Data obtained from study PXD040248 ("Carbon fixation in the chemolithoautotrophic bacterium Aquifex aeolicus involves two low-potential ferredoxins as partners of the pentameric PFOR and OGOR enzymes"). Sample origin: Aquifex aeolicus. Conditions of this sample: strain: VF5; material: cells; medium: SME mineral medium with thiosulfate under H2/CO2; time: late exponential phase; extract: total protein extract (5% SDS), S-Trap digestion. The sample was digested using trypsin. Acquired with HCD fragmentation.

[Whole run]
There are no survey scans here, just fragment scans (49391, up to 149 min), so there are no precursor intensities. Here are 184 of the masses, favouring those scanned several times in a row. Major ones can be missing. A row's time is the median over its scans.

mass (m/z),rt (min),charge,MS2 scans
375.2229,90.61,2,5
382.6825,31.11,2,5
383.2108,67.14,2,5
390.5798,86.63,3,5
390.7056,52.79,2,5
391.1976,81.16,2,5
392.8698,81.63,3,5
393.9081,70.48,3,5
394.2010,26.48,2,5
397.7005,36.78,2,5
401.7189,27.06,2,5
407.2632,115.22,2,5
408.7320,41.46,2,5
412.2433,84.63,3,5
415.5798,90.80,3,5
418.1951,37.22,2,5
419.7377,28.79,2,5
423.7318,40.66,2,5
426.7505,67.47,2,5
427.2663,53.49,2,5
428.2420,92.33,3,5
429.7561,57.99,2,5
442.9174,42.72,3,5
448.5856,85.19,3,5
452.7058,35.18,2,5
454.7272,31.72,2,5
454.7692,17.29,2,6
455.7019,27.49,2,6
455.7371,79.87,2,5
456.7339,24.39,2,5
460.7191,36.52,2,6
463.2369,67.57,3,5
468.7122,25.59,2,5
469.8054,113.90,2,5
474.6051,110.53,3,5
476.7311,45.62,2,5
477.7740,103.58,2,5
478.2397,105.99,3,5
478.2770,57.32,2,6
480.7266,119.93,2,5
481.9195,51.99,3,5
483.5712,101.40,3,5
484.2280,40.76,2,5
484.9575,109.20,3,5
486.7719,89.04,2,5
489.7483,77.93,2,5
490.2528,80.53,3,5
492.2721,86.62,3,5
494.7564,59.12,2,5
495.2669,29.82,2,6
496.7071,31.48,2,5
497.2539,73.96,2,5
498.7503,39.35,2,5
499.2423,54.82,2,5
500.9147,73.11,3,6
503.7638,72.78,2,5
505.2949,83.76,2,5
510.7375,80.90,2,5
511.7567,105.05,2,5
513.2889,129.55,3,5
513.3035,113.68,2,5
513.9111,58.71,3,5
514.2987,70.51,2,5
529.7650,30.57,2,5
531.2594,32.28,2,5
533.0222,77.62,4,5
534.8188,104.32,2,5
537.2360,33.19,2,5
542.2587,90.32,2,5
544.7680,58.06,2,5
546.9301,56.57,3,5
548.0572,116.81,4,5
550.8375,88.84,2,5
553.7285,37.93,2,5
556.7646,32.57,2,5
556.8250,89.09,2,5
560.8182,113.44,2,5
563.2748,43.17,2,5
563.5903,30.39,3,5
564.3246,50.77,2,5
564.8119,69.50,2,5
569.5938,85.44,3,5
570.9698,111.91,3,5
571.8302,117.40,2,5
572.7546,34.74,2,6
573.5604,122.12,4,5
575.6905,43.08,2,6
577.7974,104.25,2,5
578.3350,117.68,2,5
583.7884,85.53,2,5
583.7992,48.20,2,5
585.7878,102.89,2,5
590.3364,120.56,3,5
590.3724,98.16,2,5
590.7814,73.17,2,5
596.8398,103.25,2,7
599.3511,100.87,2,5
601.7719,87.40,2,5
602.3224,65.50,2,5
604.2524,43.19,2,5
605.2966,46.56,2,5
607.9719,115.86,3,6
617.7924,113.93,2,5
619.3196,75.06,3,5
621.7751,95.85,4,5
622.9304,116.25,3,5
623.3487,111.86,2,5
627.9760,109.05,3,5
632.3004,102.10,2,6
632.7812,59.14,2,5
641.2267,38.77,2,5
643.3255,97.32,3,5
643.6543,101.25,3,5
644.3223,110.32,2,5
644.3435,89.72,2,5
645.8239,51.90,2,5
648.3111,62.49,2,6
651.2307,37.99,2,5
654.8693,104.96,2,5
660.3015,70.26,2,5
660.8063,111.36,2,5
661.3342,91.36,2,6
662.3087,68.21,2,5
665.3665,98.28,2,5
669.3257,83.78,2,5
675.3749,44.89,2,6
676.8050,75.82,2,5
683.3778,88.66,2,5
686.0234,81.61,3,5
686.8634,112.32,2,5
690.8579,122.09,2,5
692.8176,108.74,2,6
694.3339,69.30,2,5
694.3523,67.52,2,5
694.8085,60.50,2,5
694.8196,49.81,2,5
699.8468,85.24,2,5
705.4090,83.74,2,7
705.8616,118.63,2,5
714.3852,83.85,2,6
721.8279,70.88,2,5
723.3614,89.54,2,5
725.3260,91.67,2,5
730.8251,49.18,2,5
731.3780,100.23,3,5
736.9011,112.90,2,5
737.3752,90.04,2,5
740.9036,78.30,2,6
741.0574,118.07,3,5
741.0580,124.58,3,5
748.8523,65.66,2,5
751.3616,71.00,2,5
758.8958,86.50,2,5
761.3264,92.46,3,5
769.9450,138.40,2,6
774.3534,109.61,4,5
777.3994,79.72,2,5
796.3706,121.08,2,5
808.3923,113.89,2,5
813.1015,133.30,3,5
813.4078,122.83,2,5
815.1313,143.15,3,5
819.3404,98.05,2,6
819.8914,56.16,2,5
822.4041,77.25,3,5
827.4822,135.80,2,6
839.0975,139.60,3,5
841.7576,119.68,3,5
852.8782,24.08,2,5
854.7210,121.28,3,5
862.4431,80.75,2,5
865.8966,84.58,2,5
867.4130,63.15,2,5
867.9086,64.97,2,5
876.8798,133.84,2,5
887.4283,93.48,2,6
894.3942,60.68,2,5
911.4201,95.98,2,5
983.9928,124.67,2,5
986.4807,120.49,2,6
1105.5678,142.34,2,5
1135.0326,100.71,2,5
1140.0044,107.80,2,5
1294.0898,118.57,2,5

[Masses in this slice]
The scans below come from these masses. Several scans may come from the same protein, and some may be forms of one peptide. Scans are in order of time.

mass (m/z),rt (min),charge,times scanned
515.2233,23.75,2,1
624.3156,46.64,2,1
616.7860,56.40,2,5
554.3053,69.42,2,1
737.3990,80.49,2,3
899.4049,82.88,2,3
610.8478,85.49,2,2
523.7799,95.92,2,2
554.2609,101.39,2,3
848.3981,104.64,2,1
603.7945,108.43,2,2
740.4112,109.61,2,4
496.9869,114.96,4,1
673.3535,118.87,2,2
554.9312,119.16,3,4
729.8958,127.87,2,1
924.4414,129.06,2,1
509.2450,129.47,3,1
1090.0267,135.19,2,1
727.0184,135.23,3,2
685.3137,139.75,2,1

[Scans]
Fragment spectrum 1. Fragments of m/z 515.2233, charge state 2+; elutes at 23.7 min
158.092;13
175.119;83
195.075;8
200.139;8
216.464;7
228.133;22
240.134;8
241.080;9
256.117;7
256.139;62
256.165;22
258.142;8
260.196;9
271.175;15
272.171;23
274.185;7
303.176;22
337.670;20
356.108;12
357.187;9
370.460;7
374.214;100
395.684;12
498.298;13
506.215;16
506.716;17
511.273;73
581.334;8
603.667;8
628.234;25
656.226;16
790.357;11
Annotated peaks: y1 +R at 175.119, y2 +Q at 303.176, y3 +A at 374.214, y4 +H at 511.273, y4^2 at 256.139, y5^2 +Y at 337.670, b2 +[Gln->pyro-Glu]-QE at 241.080, b3 +D at 356.108, b5 +YH at 656.226, y1-17 at 158.092, y3-17 at 357.187, a5 at 628.234, p-18^2 at 506.215, p-17^2 at 506.716
Putative peptide: [Gln->pyro-Glu]-QEDYHAQR [99%]

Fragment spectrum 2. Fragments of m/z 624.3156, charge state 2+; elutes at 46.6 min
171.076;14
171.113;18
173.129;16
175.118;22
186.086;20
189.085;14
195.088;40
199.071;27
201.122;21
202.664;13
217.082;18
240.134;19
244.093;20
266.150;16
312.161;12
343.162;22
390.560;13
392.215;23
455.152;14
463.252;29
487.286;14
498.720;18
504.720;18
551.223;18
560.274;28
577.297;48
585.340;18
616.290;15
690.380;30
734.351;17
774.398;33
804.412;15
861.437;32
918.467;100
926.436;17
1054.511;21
Annotated peaks: y4 at 392.215, y5 +A at 463.252, y6 +N at 577.297, y7 +I at 690.380, y9 +GN at 861.437, y10 +G at 918.467, b2 +ES at 217.082, y6-17 at 560.274, b2-18 at 199.071, a2 at 189.085, internal LG at 171.113, internal SL-28 at 173.129, internal NA at 186.086, internal SL at 201.122
Putative peptide: ESLGGNINAGTSK [99%]

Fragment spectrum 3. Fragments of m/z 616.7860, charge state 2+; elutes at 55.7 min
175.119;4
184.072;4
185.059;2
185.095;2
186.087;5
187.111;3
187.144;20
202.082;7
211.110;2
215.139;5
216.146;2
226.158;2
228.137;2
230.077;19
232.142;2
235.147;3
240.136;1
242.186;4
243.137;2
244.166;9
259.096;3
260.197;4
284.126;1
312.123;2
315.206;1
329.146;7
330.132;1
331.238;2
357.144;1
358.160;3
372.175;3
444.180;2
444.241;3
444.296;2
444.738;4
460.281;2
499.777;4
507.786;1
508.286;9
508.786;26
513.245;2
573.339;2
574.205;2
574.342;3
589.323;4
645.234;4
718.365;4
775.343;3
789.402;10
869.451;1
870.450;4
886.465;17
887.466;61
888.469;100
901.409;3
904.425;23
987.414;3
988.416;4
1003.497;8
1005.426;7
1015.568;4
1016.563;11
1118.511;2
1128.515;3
Annotated peaks: y2 +IK at 260.197, y3 +A at 331.238, y4 +E at 460.281, y5 +E at 589.323, y6 +E at 718.365, y7 +A at 789.402, y8 +D at 904.425, y9 +V at 1003.497, y10 +D at 1118.511, b2 +ND at 230.077, b3 +V at 329.146, b4 +D at 444.180, y2-18 at 242.186, b3-17 at 312.123, a2 at 202.082, internal DVD at 330.132
Putative peptide: NDVDAEEEAIK [99%]

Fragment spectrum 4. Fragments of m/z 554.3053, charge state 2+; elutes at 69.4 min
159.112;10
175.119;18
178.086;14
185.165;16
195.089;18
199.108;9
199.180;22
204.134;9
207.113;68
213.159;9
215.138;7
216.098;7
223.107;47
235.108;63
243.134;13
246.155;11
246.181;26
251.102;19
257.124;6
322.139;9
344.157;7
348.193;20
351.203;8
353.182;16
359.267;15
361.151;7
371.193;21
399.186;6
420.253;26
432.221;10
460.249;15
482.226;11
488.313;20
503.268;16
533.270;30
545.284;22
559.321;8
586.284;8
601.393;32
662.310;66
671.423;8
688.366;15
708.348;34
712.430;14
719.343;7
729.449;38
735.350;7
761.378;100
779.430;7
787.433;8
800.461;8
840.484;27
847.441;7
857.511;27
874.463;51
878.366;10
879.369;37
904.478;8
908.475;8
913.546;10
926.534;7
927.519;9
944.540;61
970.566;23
Annotated peaks: y2 +VK at 246.181, y3 +I at 359.267, y4 +E at 488.313, y5 +L at 601.393, y6 +Q at 729.449, y7 +Q at 857.511, y8 +S at 944.540, b2 +YS at 251.102, y6-17 at 712.430, y7-17 at 840.484, y7-18^2 at 420.253, y8-18 at 926.534, y8-17 at 927.519, b3-18 at 361.151, a2 at 223.107, internal SQQ at 344.157, internal QLE-18 at 353.182, internal QLE at 371.193
Putative peptide: YSQQLEIVK [99%]

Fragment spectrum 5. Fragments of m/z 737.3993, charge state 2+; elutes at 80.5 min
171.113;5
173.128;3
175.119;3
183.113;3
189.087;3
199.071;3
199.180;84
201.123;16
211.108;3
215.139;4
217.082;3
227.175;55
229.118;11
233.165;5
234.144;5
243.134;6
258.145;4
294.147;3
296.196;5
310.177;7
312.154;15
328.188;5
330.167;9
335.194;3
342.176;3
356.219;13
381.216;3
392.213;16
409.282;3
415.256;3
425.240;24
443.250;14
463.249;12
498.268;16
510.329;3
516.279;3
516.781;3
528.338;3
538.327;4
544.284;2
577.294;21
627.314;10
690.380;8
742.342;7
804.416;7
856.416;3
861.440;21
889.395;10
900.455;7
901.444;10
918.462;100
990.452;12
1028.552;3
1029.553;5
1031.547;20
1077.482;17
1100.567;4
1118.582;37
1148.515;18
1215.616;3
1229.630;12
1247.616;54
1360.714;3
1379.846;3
Against scan 2, the neutral mass is about 226.17 Da heavier. Recurring here: scan 2's y4, y5, y6, y7, y9 and y10. Moved by the same mass: scan 2's b2 to 443.250 (b4 here).
Annotated peaks: y2 +SK at 234.144, y3 +T at 335.194, y4 +G at 392.213, y5 +A at 463.249, y6 +N at 577.294, y7 +I at 690.380, y8 +N at 804.416, y9 +G at 861.440, y10 +G at 918.462, y11 +L at 1031.547, y11^2 at 516.279, y12 +S at 1118.582, y13 +E at 1247.616, y14 +I at 1360.714, b2 +II at 227.175, b3 +E at 356.219, b4 +S at 443.250, y10-18 at 900.455, y10-17 at 901.444, y12-18 at 1100.567, y13-18 at 1229.630, b4-18 at 425.240, b5-18 at 538.327, a2 at 199.180, a4 at 415.256, internal LG at 171.113, internal SL-28 at 173.128, internal SL-18 at 183.113, internal TS at 189.087, internal ES-18 at 199.071, internal SL at 201.123, internal IE-28 at 215.139, internal ES at 217.082, internal IE at 243.134, internal SLG at 258.145, internal IES-18 at 312.154, internal IES at 330.167, internal NIN at 342.176, y11^2+i at 516.781
Putative peptide: IIESLGGNINAGTSK [99%]

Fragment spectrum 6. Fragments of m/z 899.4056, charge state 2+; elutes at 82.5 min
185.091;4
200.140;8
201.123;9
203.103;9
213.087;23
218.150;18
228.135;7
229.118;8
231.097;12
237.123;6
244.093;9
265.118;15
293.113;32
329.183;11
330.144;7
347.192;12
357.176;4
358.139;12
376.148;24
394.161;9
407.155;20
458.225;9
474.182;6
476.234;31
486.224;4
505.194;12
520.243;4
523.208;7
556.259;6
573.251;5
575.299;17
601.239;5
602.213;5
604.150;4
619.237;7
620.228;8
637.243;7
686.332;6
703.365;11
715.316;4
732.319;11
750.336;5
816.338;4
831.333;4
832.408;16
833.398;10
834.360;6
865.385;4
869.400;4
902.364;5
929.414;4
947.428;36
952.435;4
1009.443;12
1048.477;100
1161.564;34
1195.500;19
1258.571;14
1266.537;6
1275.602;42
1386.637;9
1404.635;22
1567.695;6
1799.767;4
Annotated peaks: y2 +AK at 218.150, y3 +E at 347.192, y4 +E at 476.234, y5 +V at 575.299, y6 +Q at 703.365, y7 +E at 832.408, y8 +D at 947.428, y9 +T at 1048.477, y10 +L at 1161.564, y11 +N at 1275.602, y12 +E at 1404.635, y13 +Y at 1567.695, b2 +ET at 231.097, b3 +Y at 394.161, b4 +E at 523.208, b5 +N at 637.243, b6 +L at 750.336, y2-18 at 200.140, y2-17 at 201.123, y3-18 at 329.183, y4-18 at 458.225, y6-17 at 686.332, y8-18 at 929.414, y11-17 at 1258.571, y12-18 at 1386.637, b2-18 at 213.087, b3-18 at 376.148, b4-18 at 505.194, b5-18 at 619.237, b5-17 at 620.228, b6-18 at 732.319, b7-17 at 834.360, a2 at 203.103, internal NL at 228.135, internal VE at 229.118, internal TY-28 at 237.123, internal EN at 244.093, internal TY at 265.118, internal YE at 293.113, internal ENL at 357.176, internal YEN at 407.155, internal TDEQ at 474.182, internal YENL at 520.243
Putative peptide: ETYENLTDEQVEEAK [99%]

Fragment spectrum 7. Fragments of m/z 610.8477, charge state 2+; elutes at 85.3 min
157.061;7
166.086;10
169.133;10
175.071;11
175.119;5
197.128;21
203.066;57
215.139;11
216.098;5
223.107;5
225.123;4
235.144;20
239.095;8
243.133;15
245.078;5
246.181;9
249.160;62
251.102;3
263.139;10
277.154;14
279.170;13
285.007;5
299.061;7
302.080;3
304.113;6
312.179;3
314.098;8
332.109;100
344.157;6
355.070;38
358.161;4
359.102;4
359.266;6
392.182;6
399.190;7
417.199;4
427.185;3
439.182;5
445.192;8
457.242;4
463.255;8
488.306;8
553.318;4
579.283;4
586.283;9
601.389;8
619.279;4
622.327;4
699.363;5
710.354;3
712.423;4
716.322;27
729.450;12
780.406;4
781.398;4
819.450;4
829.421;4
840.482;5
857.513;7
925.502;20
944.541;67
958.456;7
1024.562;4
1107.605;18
Relative to scan 4, this peptide measures about 113.08 Da heavier. Shared peaks include that scan's y2, y3, y4, y5, y6, y7 and y8.
Annotated peaks: y2 +VK at 246.181, y3 +I at 359.266, y4 +E at 488.306, y5 +L at 601.389, y6 +Q at 729.450, y7 +Q at 857.513, y8 +S at 944.541, y9 +Y at 1107.605, b2 +IY at 277.154, y6-17 at 712.423, y7-17 at 840.482, a2 at 249.160, internal SQQ at 344.157, internal SQQL at 457.242
Putative peptide: IYSQQLEIVK [99%]

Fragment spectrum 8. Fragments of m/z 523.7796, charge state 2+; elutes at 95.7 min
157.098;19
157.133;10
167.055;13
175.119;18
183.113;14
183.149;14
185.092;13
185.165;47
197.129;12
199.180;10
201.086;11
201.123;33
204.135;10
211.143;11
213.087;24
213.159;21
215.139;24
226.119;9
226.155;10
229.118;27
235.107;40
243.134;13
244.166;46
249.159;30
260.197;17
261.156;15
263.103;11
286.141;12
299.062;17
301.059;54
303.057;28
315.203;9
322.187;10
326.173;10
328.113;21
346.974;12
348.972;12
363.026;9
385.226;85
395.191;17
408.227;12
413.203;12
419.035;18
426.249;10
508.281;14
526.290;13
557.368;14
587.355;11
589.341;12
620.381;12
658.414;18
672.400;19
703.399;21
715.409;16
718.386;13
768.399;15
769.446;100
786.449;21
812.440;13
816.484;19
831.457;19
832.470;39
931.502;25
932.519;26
Annotated peaks: y2 +PK at 244.166, y5 +LSL at 557.368, y6 +D at 672.400, y7 +P at 769.446, y7^2 at 385.226, y8 +Y at 932.519, y2-18 at 226.155, internal PDL at 326.173, internal PDLS at 413.203, internal PDLSL at 526.290
Putative peptide: GGYPDLSLPK [99%]

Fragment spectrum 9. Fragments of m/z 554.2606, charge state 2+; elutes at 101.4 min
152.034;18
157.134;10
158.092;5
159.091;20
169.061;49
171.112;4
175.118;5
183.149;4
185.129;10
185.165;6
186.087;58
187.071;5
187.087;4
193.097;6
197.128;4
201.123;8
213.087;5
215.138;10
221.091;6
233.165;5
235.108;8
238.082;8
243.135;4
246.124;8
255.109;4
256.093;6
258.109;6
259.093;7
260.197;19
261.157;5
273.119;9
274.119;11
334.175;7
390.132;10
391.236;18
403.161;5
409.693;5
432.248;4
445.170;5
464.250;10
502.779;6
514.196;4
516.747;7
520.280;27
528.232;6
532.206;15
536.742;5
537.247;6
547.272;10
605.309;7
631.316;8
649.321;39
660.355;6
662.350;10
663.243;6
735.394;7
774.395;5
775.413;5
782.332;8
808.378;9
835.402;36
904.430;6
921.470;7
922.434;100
Annotated peaks: y2 +LK at 260.197, y3 +M at 391.236, y4 +E at 520.280, y5 +E at 649.321, y6 +W at 835.402, y7 +S at 922.434, b2 +GQ at 186.087, b3 +S at 273.119, y5-18 at 631.316, y6-17^2 at 409.693, y7-18 at 904.430, y8-18^2 at 516.747, b2-17 at 169.061, b3-18 at 255.109, b3-17 at 256.093, a2 at 158.092, internal SW-28 at 246.124, internal EE at 259.093, internal SW at 274.119, internal EEM at 390.132, internal SWE at 403.161, internal WEE at 445.170, internal SWEE at 532.206, Imm-W at 159.091
Putative peptide: GQSWEEMLK [99%]

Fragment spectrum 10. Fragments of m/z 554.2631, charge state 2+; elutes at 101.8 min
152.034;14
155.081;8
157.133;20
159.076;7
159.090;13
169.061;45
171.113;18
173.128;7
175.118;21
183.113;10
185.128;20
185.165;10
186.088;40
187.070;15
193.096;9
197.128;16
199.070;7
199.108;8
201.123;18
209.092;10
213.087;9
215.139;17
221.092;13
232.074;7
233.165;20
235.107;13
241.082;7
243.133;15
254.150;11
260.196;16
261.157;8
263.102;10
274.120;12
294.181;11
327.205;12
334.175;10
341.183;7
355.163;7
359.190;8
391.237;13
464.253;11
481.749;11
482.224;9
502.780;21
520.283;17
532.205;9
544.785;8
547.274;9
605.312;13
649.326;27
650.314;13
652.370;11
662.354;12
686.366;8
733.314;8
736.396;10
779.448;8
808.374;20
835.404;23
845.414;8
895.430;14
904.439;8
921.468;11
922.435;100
Same precursor as scan 9 and at about the same time. The peaks in common include scan 9's b2, y2, y3, y4, y5, y6 and y7.
Annotated peaks: y2 +LK at 260.196, y3 +M at 391.237, y4 +E at 520.283, y5 +E at 649.326, y6 +W at 835.404, y7 +S at 922.435, b2 +GQ at 186.088, y7-18 at 904.439, b2-17 at 169.061, internal SWEE at 532.205, Imm-W at 159.090
Putative peptide: GQSWEEMLK [99%]

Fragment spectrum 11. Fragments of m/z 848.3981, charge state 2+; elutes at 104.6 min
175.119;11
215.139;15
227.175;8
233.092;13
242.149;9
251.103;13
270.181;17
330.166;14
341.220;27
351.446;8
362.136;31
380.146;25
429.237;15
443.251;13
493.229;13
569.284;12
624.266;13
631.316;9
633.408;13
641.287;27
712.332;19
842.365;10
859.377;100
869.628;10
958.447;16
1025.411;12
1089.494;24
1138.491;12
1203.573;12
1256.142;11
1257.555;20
Annotated peaks: y8 at 859.377, y9 +V at 958.447, y10 +M at 1089.494, b2 +YS at 251.103, b3 +E at 380.146, b4 +I at 493.229, y3-17 at 330.166, b2-18 at 233.092, b3-18 at 362.136, internal IL at 227.175, internal SEIL at 443.251, internal PEDGNK at 641.287
Putative peptide: YSEILMVPEDGNKAE isolated at M+1 [90%]

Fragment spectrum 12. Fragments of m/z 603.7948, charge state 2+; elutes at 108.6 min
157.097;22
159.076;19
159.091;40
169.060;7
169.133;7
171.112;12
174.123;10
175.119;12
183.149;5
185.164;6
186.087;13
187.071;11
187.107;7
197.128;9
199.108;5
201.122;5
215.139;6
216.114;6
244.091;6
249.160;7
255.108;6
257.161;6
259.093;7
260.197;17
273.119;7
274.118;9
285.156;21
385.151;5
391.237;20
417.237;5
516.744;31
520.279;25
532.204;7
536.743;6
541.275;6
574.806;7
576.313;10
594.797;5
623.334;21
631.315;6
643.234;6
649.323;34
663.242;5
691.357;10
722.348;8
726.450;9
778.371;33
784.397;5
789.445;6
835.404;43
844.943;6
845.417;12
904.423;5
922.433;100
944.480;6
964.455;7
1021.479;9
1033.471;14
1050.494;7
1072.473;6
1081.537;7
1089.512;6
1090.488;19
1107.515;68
Relative to scan 10, the neutral mass is about 99.06 Da heavier. The peaks in common include that scan's y2, y3, y4, y5, y6 and y7. Moved by the same mass: that scan's b2 to 285.156 (b3 here).
Annotated peaks: y2 +LK at 260.197, y3 +M at 391.237, y4 +E at 520.279, y5 +E at 649.323, y6 +W at 835.404, y7 +S at 922.433, y8 +Q at 1050.494, y9 +G at 1107.515, b2 +VG at 157.097, b3 +Q at 285.156, y5-18 at 631.315, y7-18 at 904.423, y8-17 at 1033.471, y8-18^2 at 516.744, y9-18 at 1089.512, y9-17 at 1090.488, a3 at 257.161, internal GQ at 186.087, internal GQS-18 at 255.108, internal EE at 259.093, internal GQS at 273.119, internal SW at 274.118, internal SWEE at 532.204, Imm-W at 159.091
Putative peptide: VGQSWEEMLK [99%]

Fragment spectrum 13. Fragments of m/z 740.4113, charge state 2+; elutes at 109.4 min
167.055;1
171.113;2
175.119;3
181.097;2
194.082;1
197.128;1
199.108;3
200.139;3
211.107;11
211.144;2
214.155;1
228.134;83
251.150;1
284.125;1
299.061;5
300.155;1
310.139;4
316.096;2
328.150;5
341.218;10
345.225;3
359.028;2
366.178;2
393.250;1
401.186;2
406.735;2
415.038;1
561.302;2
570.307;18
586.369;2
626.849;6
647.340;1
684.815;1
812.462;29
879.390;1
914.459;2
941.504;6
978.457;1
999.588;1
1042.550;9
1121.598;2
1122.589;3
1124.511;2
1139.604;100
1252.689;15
Annotated peaks: y1 +R at 175.119, y3 +GI at 345.225, y5 +QI at 586.369, y7 +PE at 812.462, y7^2 at 406.735, y8 +E at 941.504, y9 +T at 1042.550, y10 +P at 1139.604, y10^2 at 570.307, y11 +I at 1252.689, y11^2 at 626.849, b2 +VQ at 228.134, b3 +I at 341.218, y10-18 at 1121.598, y10-18^2 at 561.302, b2-17 at 211.107, a2 at 200.139, internal IG at 171.113, internal PT-18 at 181.097, internal PT at 199.108, internal IP at 211.144, internal PTE-18 at 310.139, internal PTE at 328.150
Putative peptide: VQIPTEPEQIGIR [99%]

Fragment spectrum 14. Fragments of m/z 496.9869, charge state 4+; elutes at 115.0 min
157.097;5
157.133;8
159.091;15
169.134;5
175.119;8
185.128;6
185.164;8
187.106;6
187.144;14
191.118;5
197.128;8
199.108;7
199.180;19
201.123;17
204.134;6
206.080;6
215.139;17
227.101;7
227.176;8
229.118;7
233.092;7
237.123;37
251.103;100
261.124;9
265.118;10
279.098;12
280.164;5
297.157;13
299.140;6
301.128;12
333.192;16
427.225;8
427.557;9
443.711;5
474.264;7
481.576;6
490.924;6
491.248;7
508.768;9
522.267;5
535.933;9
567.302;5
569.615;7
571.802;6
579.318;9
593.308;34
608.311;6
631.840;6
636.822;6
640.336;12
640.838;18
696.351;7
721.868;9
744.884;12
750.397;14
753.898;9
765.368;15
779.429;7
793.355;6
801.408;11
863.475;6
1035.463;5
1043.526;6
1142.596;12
Annotated peaks: y2 +WK at 333.192, y4 +PY at 593.308, y4^2 at 297.157, y6 +AH at 801.408, y8 +EI at 1043.526, y8^2 at 522.267, y9 +V at 1142.596, y9^2 at 571.802, y10^2 +H at 640.336, y10^3 at 427.225, y11^2 +Y at 721.868, y11^3 at 481.576, y12^3 +Y at 535.933, y13^3 +T at 569.615, b2 +DY at 279.098, a2 at 251.103, Imm-W at 159.091, y10^3+i at 427.557, y10^2+i at 640.838
Putative peptide: DYTYYHVEIAHPYWK [99%]

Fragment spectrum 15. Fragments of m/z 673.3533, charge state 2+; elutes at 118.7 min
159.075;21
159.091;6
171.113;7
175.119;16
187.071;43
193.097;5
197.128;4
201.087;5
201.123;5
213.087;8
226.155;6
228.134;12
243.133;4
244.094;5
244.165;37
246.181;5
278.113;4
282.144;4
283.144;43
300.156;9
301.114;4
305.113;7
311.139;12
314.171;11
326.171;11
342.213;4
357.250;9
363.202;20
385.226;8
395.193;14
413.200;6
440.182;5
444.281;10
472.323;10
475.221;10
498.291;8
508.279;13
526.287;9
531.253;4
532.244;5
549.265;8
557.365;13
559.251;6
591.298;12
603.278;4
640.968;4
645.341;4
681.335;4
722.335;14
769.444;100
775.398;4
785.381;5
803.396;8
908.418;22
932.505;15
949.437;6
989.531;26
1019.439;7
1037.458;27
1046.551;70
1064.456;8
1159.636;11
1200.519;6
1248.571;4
Against scan 8, this peptide measures about 299.15 Da heavier. Shared peaks include scan 8's y2, y5, y7, y7^2 and y8.
Annotated peaks: y2 +PK at 244.165, y3 +L at 357.250, y4 +S at 444.281, y5 +L at 557.365, y7 +PD at 769.444, y7^2 at 385.226, y8 +Y at 932.505, y9 +G at 989.531, y10 +G at 1046.551, y11 +L at 1159.636, b2 +GE at 187.071, b3 +L at 300.156, y2-18 at 226.155, b3-18 at 282.144, b6-18 at 559.251, a2 at 159.075, internal LG at 171.113, internal LS at 201.123, internal PD at 213.087, internal LGG at 228.134, internal EL at 243.133, internal GGY at 278.113, internal PDL at 326.171, internal PDLS at 413.200, internal PDLSL at 526.287
Putative peptide: GELGGYPDLSLPK [99%]

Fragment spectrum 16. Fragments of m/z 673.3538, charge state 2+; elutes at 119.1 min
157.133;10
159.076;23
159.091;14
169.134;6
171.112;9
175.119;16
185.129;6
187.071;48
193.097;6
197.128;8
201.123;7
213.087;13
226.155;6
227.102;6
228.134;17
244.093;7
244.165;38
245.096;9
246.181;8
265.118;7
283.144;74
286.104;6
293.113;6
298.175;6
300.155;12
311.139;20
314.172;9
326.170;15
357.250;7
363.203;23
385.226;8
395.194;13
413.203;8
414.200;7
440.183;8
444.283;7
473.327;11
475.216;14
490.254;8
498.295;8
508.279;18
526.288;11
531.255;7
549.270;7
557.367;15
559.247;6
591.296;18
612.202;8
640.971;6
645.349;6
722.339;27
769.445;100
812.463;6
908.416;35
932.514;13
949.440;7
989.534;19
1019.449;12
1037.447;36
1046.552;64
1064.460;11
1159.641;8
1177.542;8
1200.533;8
Same precursor as scan 15 and at about the same time. The peaks in common include scan 15's y4, y5, y7, y7^2, y8, y9, y10 and y11.
Annotated peaks: y2 +PK at 244.165, y3 +L at 357.250, y4 +S at 444.283, y5 +L at 557.367, y7 +PD at 769.445, y7^2 at 385.226, y8 +Y at 932.514, y9 +G at 989.534, y10 +G at 1046.552, y11 +L at 1159.641, b2 +GE at 187.071, b3 +L at 300.155, b5 +GG at 414.200, y2-18 at 226.155, b6-18 at 559.247, a2 at 159.076, internal LGG at 228.134, internal SLP at 298.175, internal PDL at 326.170, internal PDLS at 413.203, internal PDLSL at 526.288
Putative peptide: GELGGYPDLSLPK [99%]

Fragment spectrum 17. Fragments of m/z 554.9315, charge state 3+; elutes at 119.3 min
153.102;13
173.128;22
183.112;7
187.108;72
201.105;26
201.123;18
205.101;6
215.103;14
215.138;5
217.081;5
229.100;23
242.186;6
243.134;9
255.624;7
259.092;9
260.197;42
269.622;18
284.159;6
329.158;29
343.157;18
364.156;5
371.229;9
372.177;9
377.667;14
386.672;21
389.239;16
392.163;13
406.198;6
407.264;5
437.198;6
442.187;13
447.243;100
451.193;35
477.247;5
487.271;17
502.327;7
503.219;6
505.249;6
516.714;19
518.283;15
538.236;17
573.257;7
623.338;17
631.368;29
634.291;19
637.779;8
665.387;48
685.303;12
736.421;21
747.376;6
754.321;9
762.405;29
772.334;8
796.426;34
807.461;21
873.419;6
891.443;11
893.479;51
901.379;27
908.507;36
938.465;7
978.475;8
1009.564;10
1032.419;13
Annotated peaks: y2 +LK at 260.197, y3 +E at 389.239, y4 +E at 518.283, y5 +L at 631.368, y6 +M at 762.405, y7 +E at 891.443, y8 +S at 978.475, b3^2 +HRD at 205.101, b4 +E at 538.236, b4^2 at 269.622, b5 +F at 685.303, b5^2 at 343.157, b6 +S at 772.334, b6^2 at 386.672, b7 +E at 901.379, b7^2 at 451.193, b8 +M at 1032.419, b8^2 at 516.714, b9^2 +L at 573.257, b10^2 +E at 637.779, y2-18 at 242.186, y3-18 at 371.229, b3-17 at 392.163, b6-18 at 754.321, b6-18^2 at 377.667, b7-18^2 at 442.187, internal LEE at 372.177, internal EMLE at 503.219
Putative peptide: HRDEFSEMLEELK [99%]

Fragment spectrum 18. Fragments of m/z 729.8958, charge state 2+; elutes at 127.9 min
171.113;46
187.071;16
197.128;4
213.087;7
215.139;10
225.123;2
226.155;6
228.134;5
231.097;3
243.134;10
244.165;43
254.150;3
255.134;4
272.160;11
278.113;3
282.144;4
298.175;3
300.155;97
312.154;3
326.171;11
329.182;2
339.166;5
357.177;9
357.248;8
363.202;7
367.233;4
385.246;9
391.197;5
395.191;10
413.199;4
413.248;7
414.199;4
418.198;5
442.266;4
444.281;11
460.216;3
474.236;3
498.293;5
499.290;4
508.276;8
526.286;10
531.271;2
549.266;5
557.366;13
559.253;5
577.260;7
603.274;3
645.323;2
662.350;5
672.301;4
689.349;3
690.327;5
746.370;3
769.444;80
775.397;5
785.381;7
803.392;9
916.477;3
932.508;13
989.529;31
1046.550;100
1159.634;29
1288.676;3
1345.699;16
Compared with scan 16, the neutral mass is about 113.08 Da heavier. The peaks in common include scan 16's y3, y4, y5, y7, y8, y9, y10 and y11. Moved by the same mass: scan 16's b2 to 300.155 (b3 here).
Annotated peaks: y2 +PK at 244.165, y3 +L at 357.248, y4 +S at 444.281, y5 +L at 557.366, y7 +PD at 769.444, y8 +Y at 932.508, y9 +G at 989.529, y10 +G at 1046.550, y11 +L at 1159.634, y12 +E at 1288.676, y13 +G at 1345.699, b2 +IG at 171.113, b3 +E at 300.155, y2-18 at 226.155, b3-18 at 282.144, a3 at 272.160, internal GE at 187.071, internal PD at 213.087, internal EL-28 at 215.139, internal EL-18 at 225.123, internal LGG at 228.134, internal EL at 243.134, internal GGY at 278.113, internal SLP at 298.175, internal PDL at 326.171, internal GELG at 357.177, internal LGGY at 391.197, internal PDLS at 413.199, internal PDLSL at 526.286
Putative peptide: IGELGGYPDLSLPK [99%]

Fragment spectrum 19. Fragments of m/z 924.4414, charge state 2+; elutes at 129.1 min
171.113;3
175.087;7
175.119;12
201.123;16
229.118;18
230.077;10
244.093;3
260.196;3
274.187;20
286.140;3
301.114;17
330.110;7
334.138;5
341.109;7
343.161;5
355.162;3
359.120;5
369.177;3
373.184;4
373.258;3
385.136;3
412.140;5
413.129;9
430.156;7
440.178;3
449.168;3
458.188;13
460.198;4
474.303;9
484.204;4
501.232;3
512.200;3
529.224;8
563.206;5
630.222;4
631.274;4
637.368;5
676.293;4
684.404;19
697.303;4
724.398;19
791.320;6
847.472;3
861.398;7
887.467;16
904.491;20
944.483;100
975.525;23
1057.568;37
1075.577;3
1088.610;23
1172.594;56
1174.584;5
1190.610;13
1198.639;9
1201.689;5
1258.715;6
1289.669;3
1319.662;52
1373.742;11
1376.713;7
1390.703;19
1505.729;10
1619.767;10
Annotated peaks: y1 +R at 175.119, y2 +V at 274.187, y3 +V at 373.258, y4 +T at 474.303, y5 +Y at 637.368, y6 +S at 724.398, y7 +Y at 887.467, y8 +G at 944.483, y9 +I at 1057.568, y10 +D at 1172.594, y11 +F at 1319.662, y12 +A at 1390.703, y13 +D at 1505.729, y14 +N at 1619.767, b2 +VE at 229.118, b3 +N at 343.161, b4 +D at 458.188, b5 +A at 529.224, b6 +F at 676.293, b7 +D at 791.320, b4-18 at 440.178, b5-17 at 512.200, a2 at 201.123, a5 at 501.232, internal IG at 171.113, internal ND at 230.077, internal EN at 244.093, internal DIG at 286.140, internal NDA at 301.114, internal DAF at 334.138, internal END-18 at 341.109, internal END at 359.120, internal ENDA at 430.156, internal DAFD at 449.168
Putative peptide: VENDAFDIGYSYTVVR [99%]

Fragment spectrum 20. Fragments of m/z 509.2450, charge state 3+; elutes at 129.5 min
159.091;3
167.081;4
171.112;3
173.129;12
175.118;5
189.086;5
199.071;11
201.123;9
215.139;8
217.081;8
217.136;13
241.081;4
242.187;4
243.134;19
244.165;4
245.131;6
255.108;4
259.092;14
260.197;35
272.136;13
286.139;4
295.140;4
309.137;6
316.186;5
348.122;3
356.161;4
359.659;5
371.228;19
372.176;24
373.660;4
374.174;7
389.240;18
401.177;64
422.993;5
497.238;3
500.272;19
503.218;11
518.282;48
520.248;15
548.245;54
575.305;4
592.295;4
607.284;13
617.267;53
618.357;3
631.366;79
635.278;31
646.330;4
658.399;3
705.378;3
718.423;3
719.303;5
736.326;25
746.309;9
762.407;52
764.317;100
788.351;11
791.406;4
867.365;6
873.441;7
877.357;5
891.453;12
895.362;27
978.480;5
Relative to scan 17, the neutral mass is about 137.06 Da lighter. The peaks in common include that scan's y2, y3, y4, y5, y6, y7 and y8. Moved by the same mass: that scan's b4 to 401.177 (b3 here), b5 to 548.245 (b4 here), b6 to 635.278 (b5 here), b7 to 764.317 (b6 here), b8 to 895.362 (b7 here).
Annotated peaks: y2 +LK at 260.197, y3 +E at 389.240, y4 +E at 518.282, y5 +L at 631.366, y5^2 at 316.186, y6 +M at 762.407, y7 +E at 891.453, y8 +S at 978.480, b2 +RD at 272.136, b3 +E at 401.177, b4 +F at 548.245, b5 +S at 635.278, b6 +E at 764.317, b7 +M at 895.362, y2-18 at 242.187, y3-18 at 371.228, y4-18 at 500.272, y7-18 at 873.441, b2-17 at 255.108, b5-18 at 617.267, b5-18^2 at 309.137, b6-18 at 746.309, b6-18^2 at 373.660, b7-18 at 877.357, a4 at 520.248, a5 at 607.284, a6 at 736.326, a7 at 867.365, internal SE-28 at 189.086, internal SE-18 at 199.071, internal LE-28 at 215.139, internal SE at 217.081, internal ML-28 at 217.136, internal EE-18 at 241.081, internal LE at 243.134, internal ML at 245.131, internal EE at 259.092, internal SEM at 348.122, internal EML-18 at 356.161, internal LEE at 372.176, internal EML at 374.174, internal EMLE at 503.218
Putative peptide: RDEFSEMLEELK [99%]

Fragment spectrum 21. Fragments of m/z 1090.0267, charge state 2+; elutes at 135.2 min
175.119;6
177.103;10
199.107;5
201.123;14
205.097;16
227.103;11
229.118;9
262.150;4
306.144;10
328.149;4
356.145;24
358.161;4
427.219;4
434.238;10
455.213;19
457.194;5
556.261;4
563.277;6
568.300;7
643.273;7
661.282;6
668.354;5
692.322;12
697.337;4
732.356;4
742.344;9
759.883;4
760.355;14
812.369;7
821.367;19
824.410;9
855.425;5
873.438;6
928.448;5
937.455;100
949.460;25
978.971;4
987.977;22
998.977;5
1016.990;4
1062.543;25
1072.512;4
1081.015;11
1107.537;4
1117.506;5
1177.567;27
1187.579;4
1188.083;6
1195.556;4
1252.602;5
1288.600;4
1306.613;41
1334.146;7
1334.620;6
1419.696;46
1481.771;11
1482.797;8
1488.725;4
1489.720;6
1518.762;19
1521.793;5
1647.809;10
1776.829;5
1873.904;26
Annotated peaks: y1 +R at 175.119, y2 +S at 262.150, y4 +TA at 434.238, y5 +E at 563.277, y6 +E at 692.322, y7 +E at 821.367, y8 +K at 949.460, y9 +I at 1062.543, y10 +D at 1177.567, y11 +E at 1306.613, y12 +I at 1419.696, y13 +V at 1518.762, y13^2 at 759.883, y14 +E at 1647.809, y14^2 at 824.410, y15 +E at 1776.829, y16 +P at 1873.904, y16^2 at 937.455, y17^2 +T at 987.977, b2 +GF at 205.097, b3 +T at 306.144, b6 +PEE at 661.282, b7 +V at 760.355, b8 +I at 873.438, b10 +ED at 1117.506, y11-18 at 1288.600, y16-18^2 at 928.448, y17-18^2 at 978.971, b6-18 at 643.273, b7-18 at 742.344, b8-18 at 855.425, a2 at 177.103, a7 at 732.356, p-18^2 at 1081.015, internal TP at 199.107, internal EV-28 at 201.123, internal PE at 227.103, internal EV at 229.118, internal TPE at 328.149, internal PEE at 356.145, internal EEV at 358.161, internal PEEV at 455.213, internal TPEE at 457.194, internal PEEVI at 568.300, internal PEEVIE at 697.337
Putative peptide: GFTPEEVIEDIKEEETASR [99%]

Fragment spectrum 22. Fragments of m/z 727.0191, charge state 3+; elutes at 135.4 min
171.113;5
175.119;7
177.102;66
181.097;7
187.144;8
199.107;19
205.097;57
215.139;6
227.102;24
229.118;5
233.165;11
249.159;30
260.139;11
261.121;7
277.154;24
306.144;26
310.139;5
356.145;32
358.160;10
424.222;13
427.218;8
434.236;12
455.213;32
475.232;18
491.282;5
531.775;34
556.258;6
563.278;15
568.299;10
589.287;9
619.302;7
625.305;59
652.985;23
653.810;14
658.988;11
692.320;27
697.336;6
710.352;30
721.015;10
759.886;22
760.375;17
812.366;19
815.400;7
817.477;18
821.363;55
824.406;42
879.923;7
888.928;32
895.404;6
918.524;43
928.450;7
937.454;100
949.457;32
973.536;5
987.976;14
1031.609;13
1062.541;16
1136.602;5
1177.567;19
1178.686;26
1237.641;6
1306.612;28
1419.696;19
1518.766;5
Same neutral mass as scan 21, in a different charge state and at about the same time. Recurring here: that scan's y10, y11, y12, y13, y13^2, y14^2, y16^2 and y17^2.
Annotated peaks: y1 +R at 175.119, y4 +TAS at 434.236, y5 +E at 563.278, y6 +E at 692.320, y7 +E at 821.363, y8 +K at 949.457, y8^2 at 475.232, y9 +I at 1062.541, y9^2 at 531.775, y10 +D at 1177.567, y10^2 at 589.287, y11 +E at 1306.612, y11^2 at 653.810, y12 +I at 1419.696, y12^2 at 710.352, y13 +V at 1518.766, y13^2 at 759.886, y14^2 +E at 824.406, y15^2 +E at 888.928, y16^2 +P at 937.454, y16^3 at 625.305, y17^2 +T at 987.976, y17^3 at 658.988, b2 +GF at 205.097, b3 +T at 306.144, y14-18^2 at 815.400, y15-18^2 at 879.923, y16-18^2 at 928.450, a2 at 177.102, p-18^3 at 721.015, internal TP-28 at 171.113, internal TP-18 at 181.097, internal TP at 199.107, internal PE at 227.102, internal EV at 229.118, internal PEE at 356.145, internal EEV at 358.160, internal PEEV at 455.213, internal PEEVI at 568.299, internal PEEVIE at 697.336
Putative peptide: GFTPEEVIEDIKEEETASR [99%]

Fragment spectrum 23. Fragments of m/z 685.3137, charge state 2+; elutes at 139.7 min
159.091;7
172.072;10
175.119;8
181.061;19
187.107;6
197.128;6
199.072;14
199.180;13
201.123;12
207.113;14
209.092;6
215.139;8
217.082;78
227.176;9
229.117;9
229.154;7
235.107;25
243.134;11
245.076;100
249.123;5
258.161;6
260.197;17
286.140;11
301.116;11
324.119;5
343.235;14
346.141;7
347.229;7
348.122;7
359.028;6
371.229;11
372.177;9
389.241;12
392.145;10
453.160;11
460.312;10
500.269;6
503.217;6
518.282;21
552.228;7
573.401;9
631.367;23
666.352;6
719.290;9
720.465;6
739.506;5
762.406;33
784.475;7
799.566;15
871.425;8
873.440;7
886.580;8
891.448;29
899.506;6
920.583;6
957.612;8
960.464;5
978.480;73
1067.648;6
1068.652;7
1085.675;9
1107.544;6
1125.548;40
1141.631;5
Against scan 20, the neutral mass is about 156.10 Da lighter. Recurring here: that scan's y2, y3, y4, y5, y6, y7 and y8. Moved by the same mass: scan 20's b3 to 245.076 (b2 here), b4 to 392.145 (b3 here).
Annotated peaks: y2 +LK at 260.197, y3 +E at 389.241, y4 +E at 518.282, y5 +L at 631.367, y6 +M at 762.406, y7 +E at 891.448, y8 +S at 978.480, y9 +F at 1125.548, b2 +DE at 245.076, b3 +F at 392.145, y3-18 at 371.229, y4-18 at 500.269, y7-18 at 873.440, y8-18 at 960.464, y9-18 at 1107.544, a2 at 217.082, internal FS-28 at 207.113, internal LE-28 at 215.139, internal FS at 235.107, internal LE at 243.134, internal SEM at 348.122, internal LEE at 372.177, internal EMLE at 503.217
Putative peptide: DEFSEMLEELK [99%]
Likely co-fragmented peptide: NGEFSIFLTVIK (2+, m/z 684.38): b2 at 172.072, b3 at 301.116, y4 at 460.312, y5 at 573.401, y6 at 720.465, y8 at 920.583, y9 at 1067.648

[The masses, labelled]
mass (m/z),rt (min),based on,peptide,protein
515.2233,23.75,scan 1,[Gln->pyro-Glu]-QEDYHAQR,Ferritin/DPS domain-containing protein (O66666)
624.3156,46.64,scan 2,ESLGGNINAGTSK,mpp
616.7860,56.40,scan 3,NDVDAEEEAIK,Ferritin/DPS domain-containing protein (O66666)
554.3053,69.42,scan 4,YSQQLEIVK,Ferritin/DPS domain-containing protein (O66666)
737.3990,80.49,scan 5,IIESLGGNINAGTSK,mpp
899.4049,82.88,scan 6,ETYENLTDEQVEEAK,mpp
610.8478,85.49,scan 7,IYSQQLEIVK,Ferritin/DPS domain-containing protein (O66666)
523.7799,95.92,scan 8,GGYPDLSLPK,Ferritin/DPS domain-containing protein (O66666)
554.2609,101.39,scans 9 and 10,GQSWEEMLK,Ferritin/DPS domain-containing protein (O66666)
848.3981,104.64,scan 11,YSEILMVPEDGNKAE isolated at M+1,mpp
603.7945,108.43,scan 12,VGQSWEEMLK,Ferritin/DPS domain-containing protein (O66666)
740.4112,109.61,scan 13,VQIPTEPEQIGIR,mpp
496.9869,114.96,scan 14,DYTYYHVEIAHPYWK,mpp
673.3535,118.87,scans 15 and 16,GELGGYPDLSLPK,Ferritin/DPS domain-containing protein (O66666)
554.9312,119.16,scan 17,HRDEFSEMLEELK,Ferritin/DPS domain-containing protein (O66666)
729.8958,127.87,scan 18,IGELGGYPDLSLPK,Ferritin/DPS domain-containing protein (O66666)
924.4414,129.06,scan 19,VENDAFDIGYSYTVVR,mpp
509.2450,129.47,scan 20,RDEFSEMLEELK,Ferritin/DPS domain-containing protein (O66666)
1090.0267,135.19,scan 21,GFTPEEVIEDIKEEETASR,Ferritin/DPS domain-containing protein (O66666)
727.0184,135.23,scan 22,GFTPEEVIEDIKEEETASR,Ferritin/DPS domain-containing protein (O66666)
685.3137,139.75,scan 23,DEFSEMLEELK,Ferritin/DPS domain-containing protein (O66666)

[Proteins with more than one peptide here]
- Scans 1, 3, 4, 7, 8, 9, 10, 12, 15, 16, 17, 18, 20, 21, 22 and 23: 13 peptides of Ferritin/DPS domain-containing protein (aq_331, O66666). These scans cover residues 76-106, 124-136, 205-218, 224-242 and 266-273 of its 293 residues.
- Scans 2, 5, 6, 11, 13, 14 and 19: 7 peptides of Processing protease (mpp, O67308). These scans cover residues 86-115, 235-247, 343-357, 371-386 and 419-433 of its 433 residues.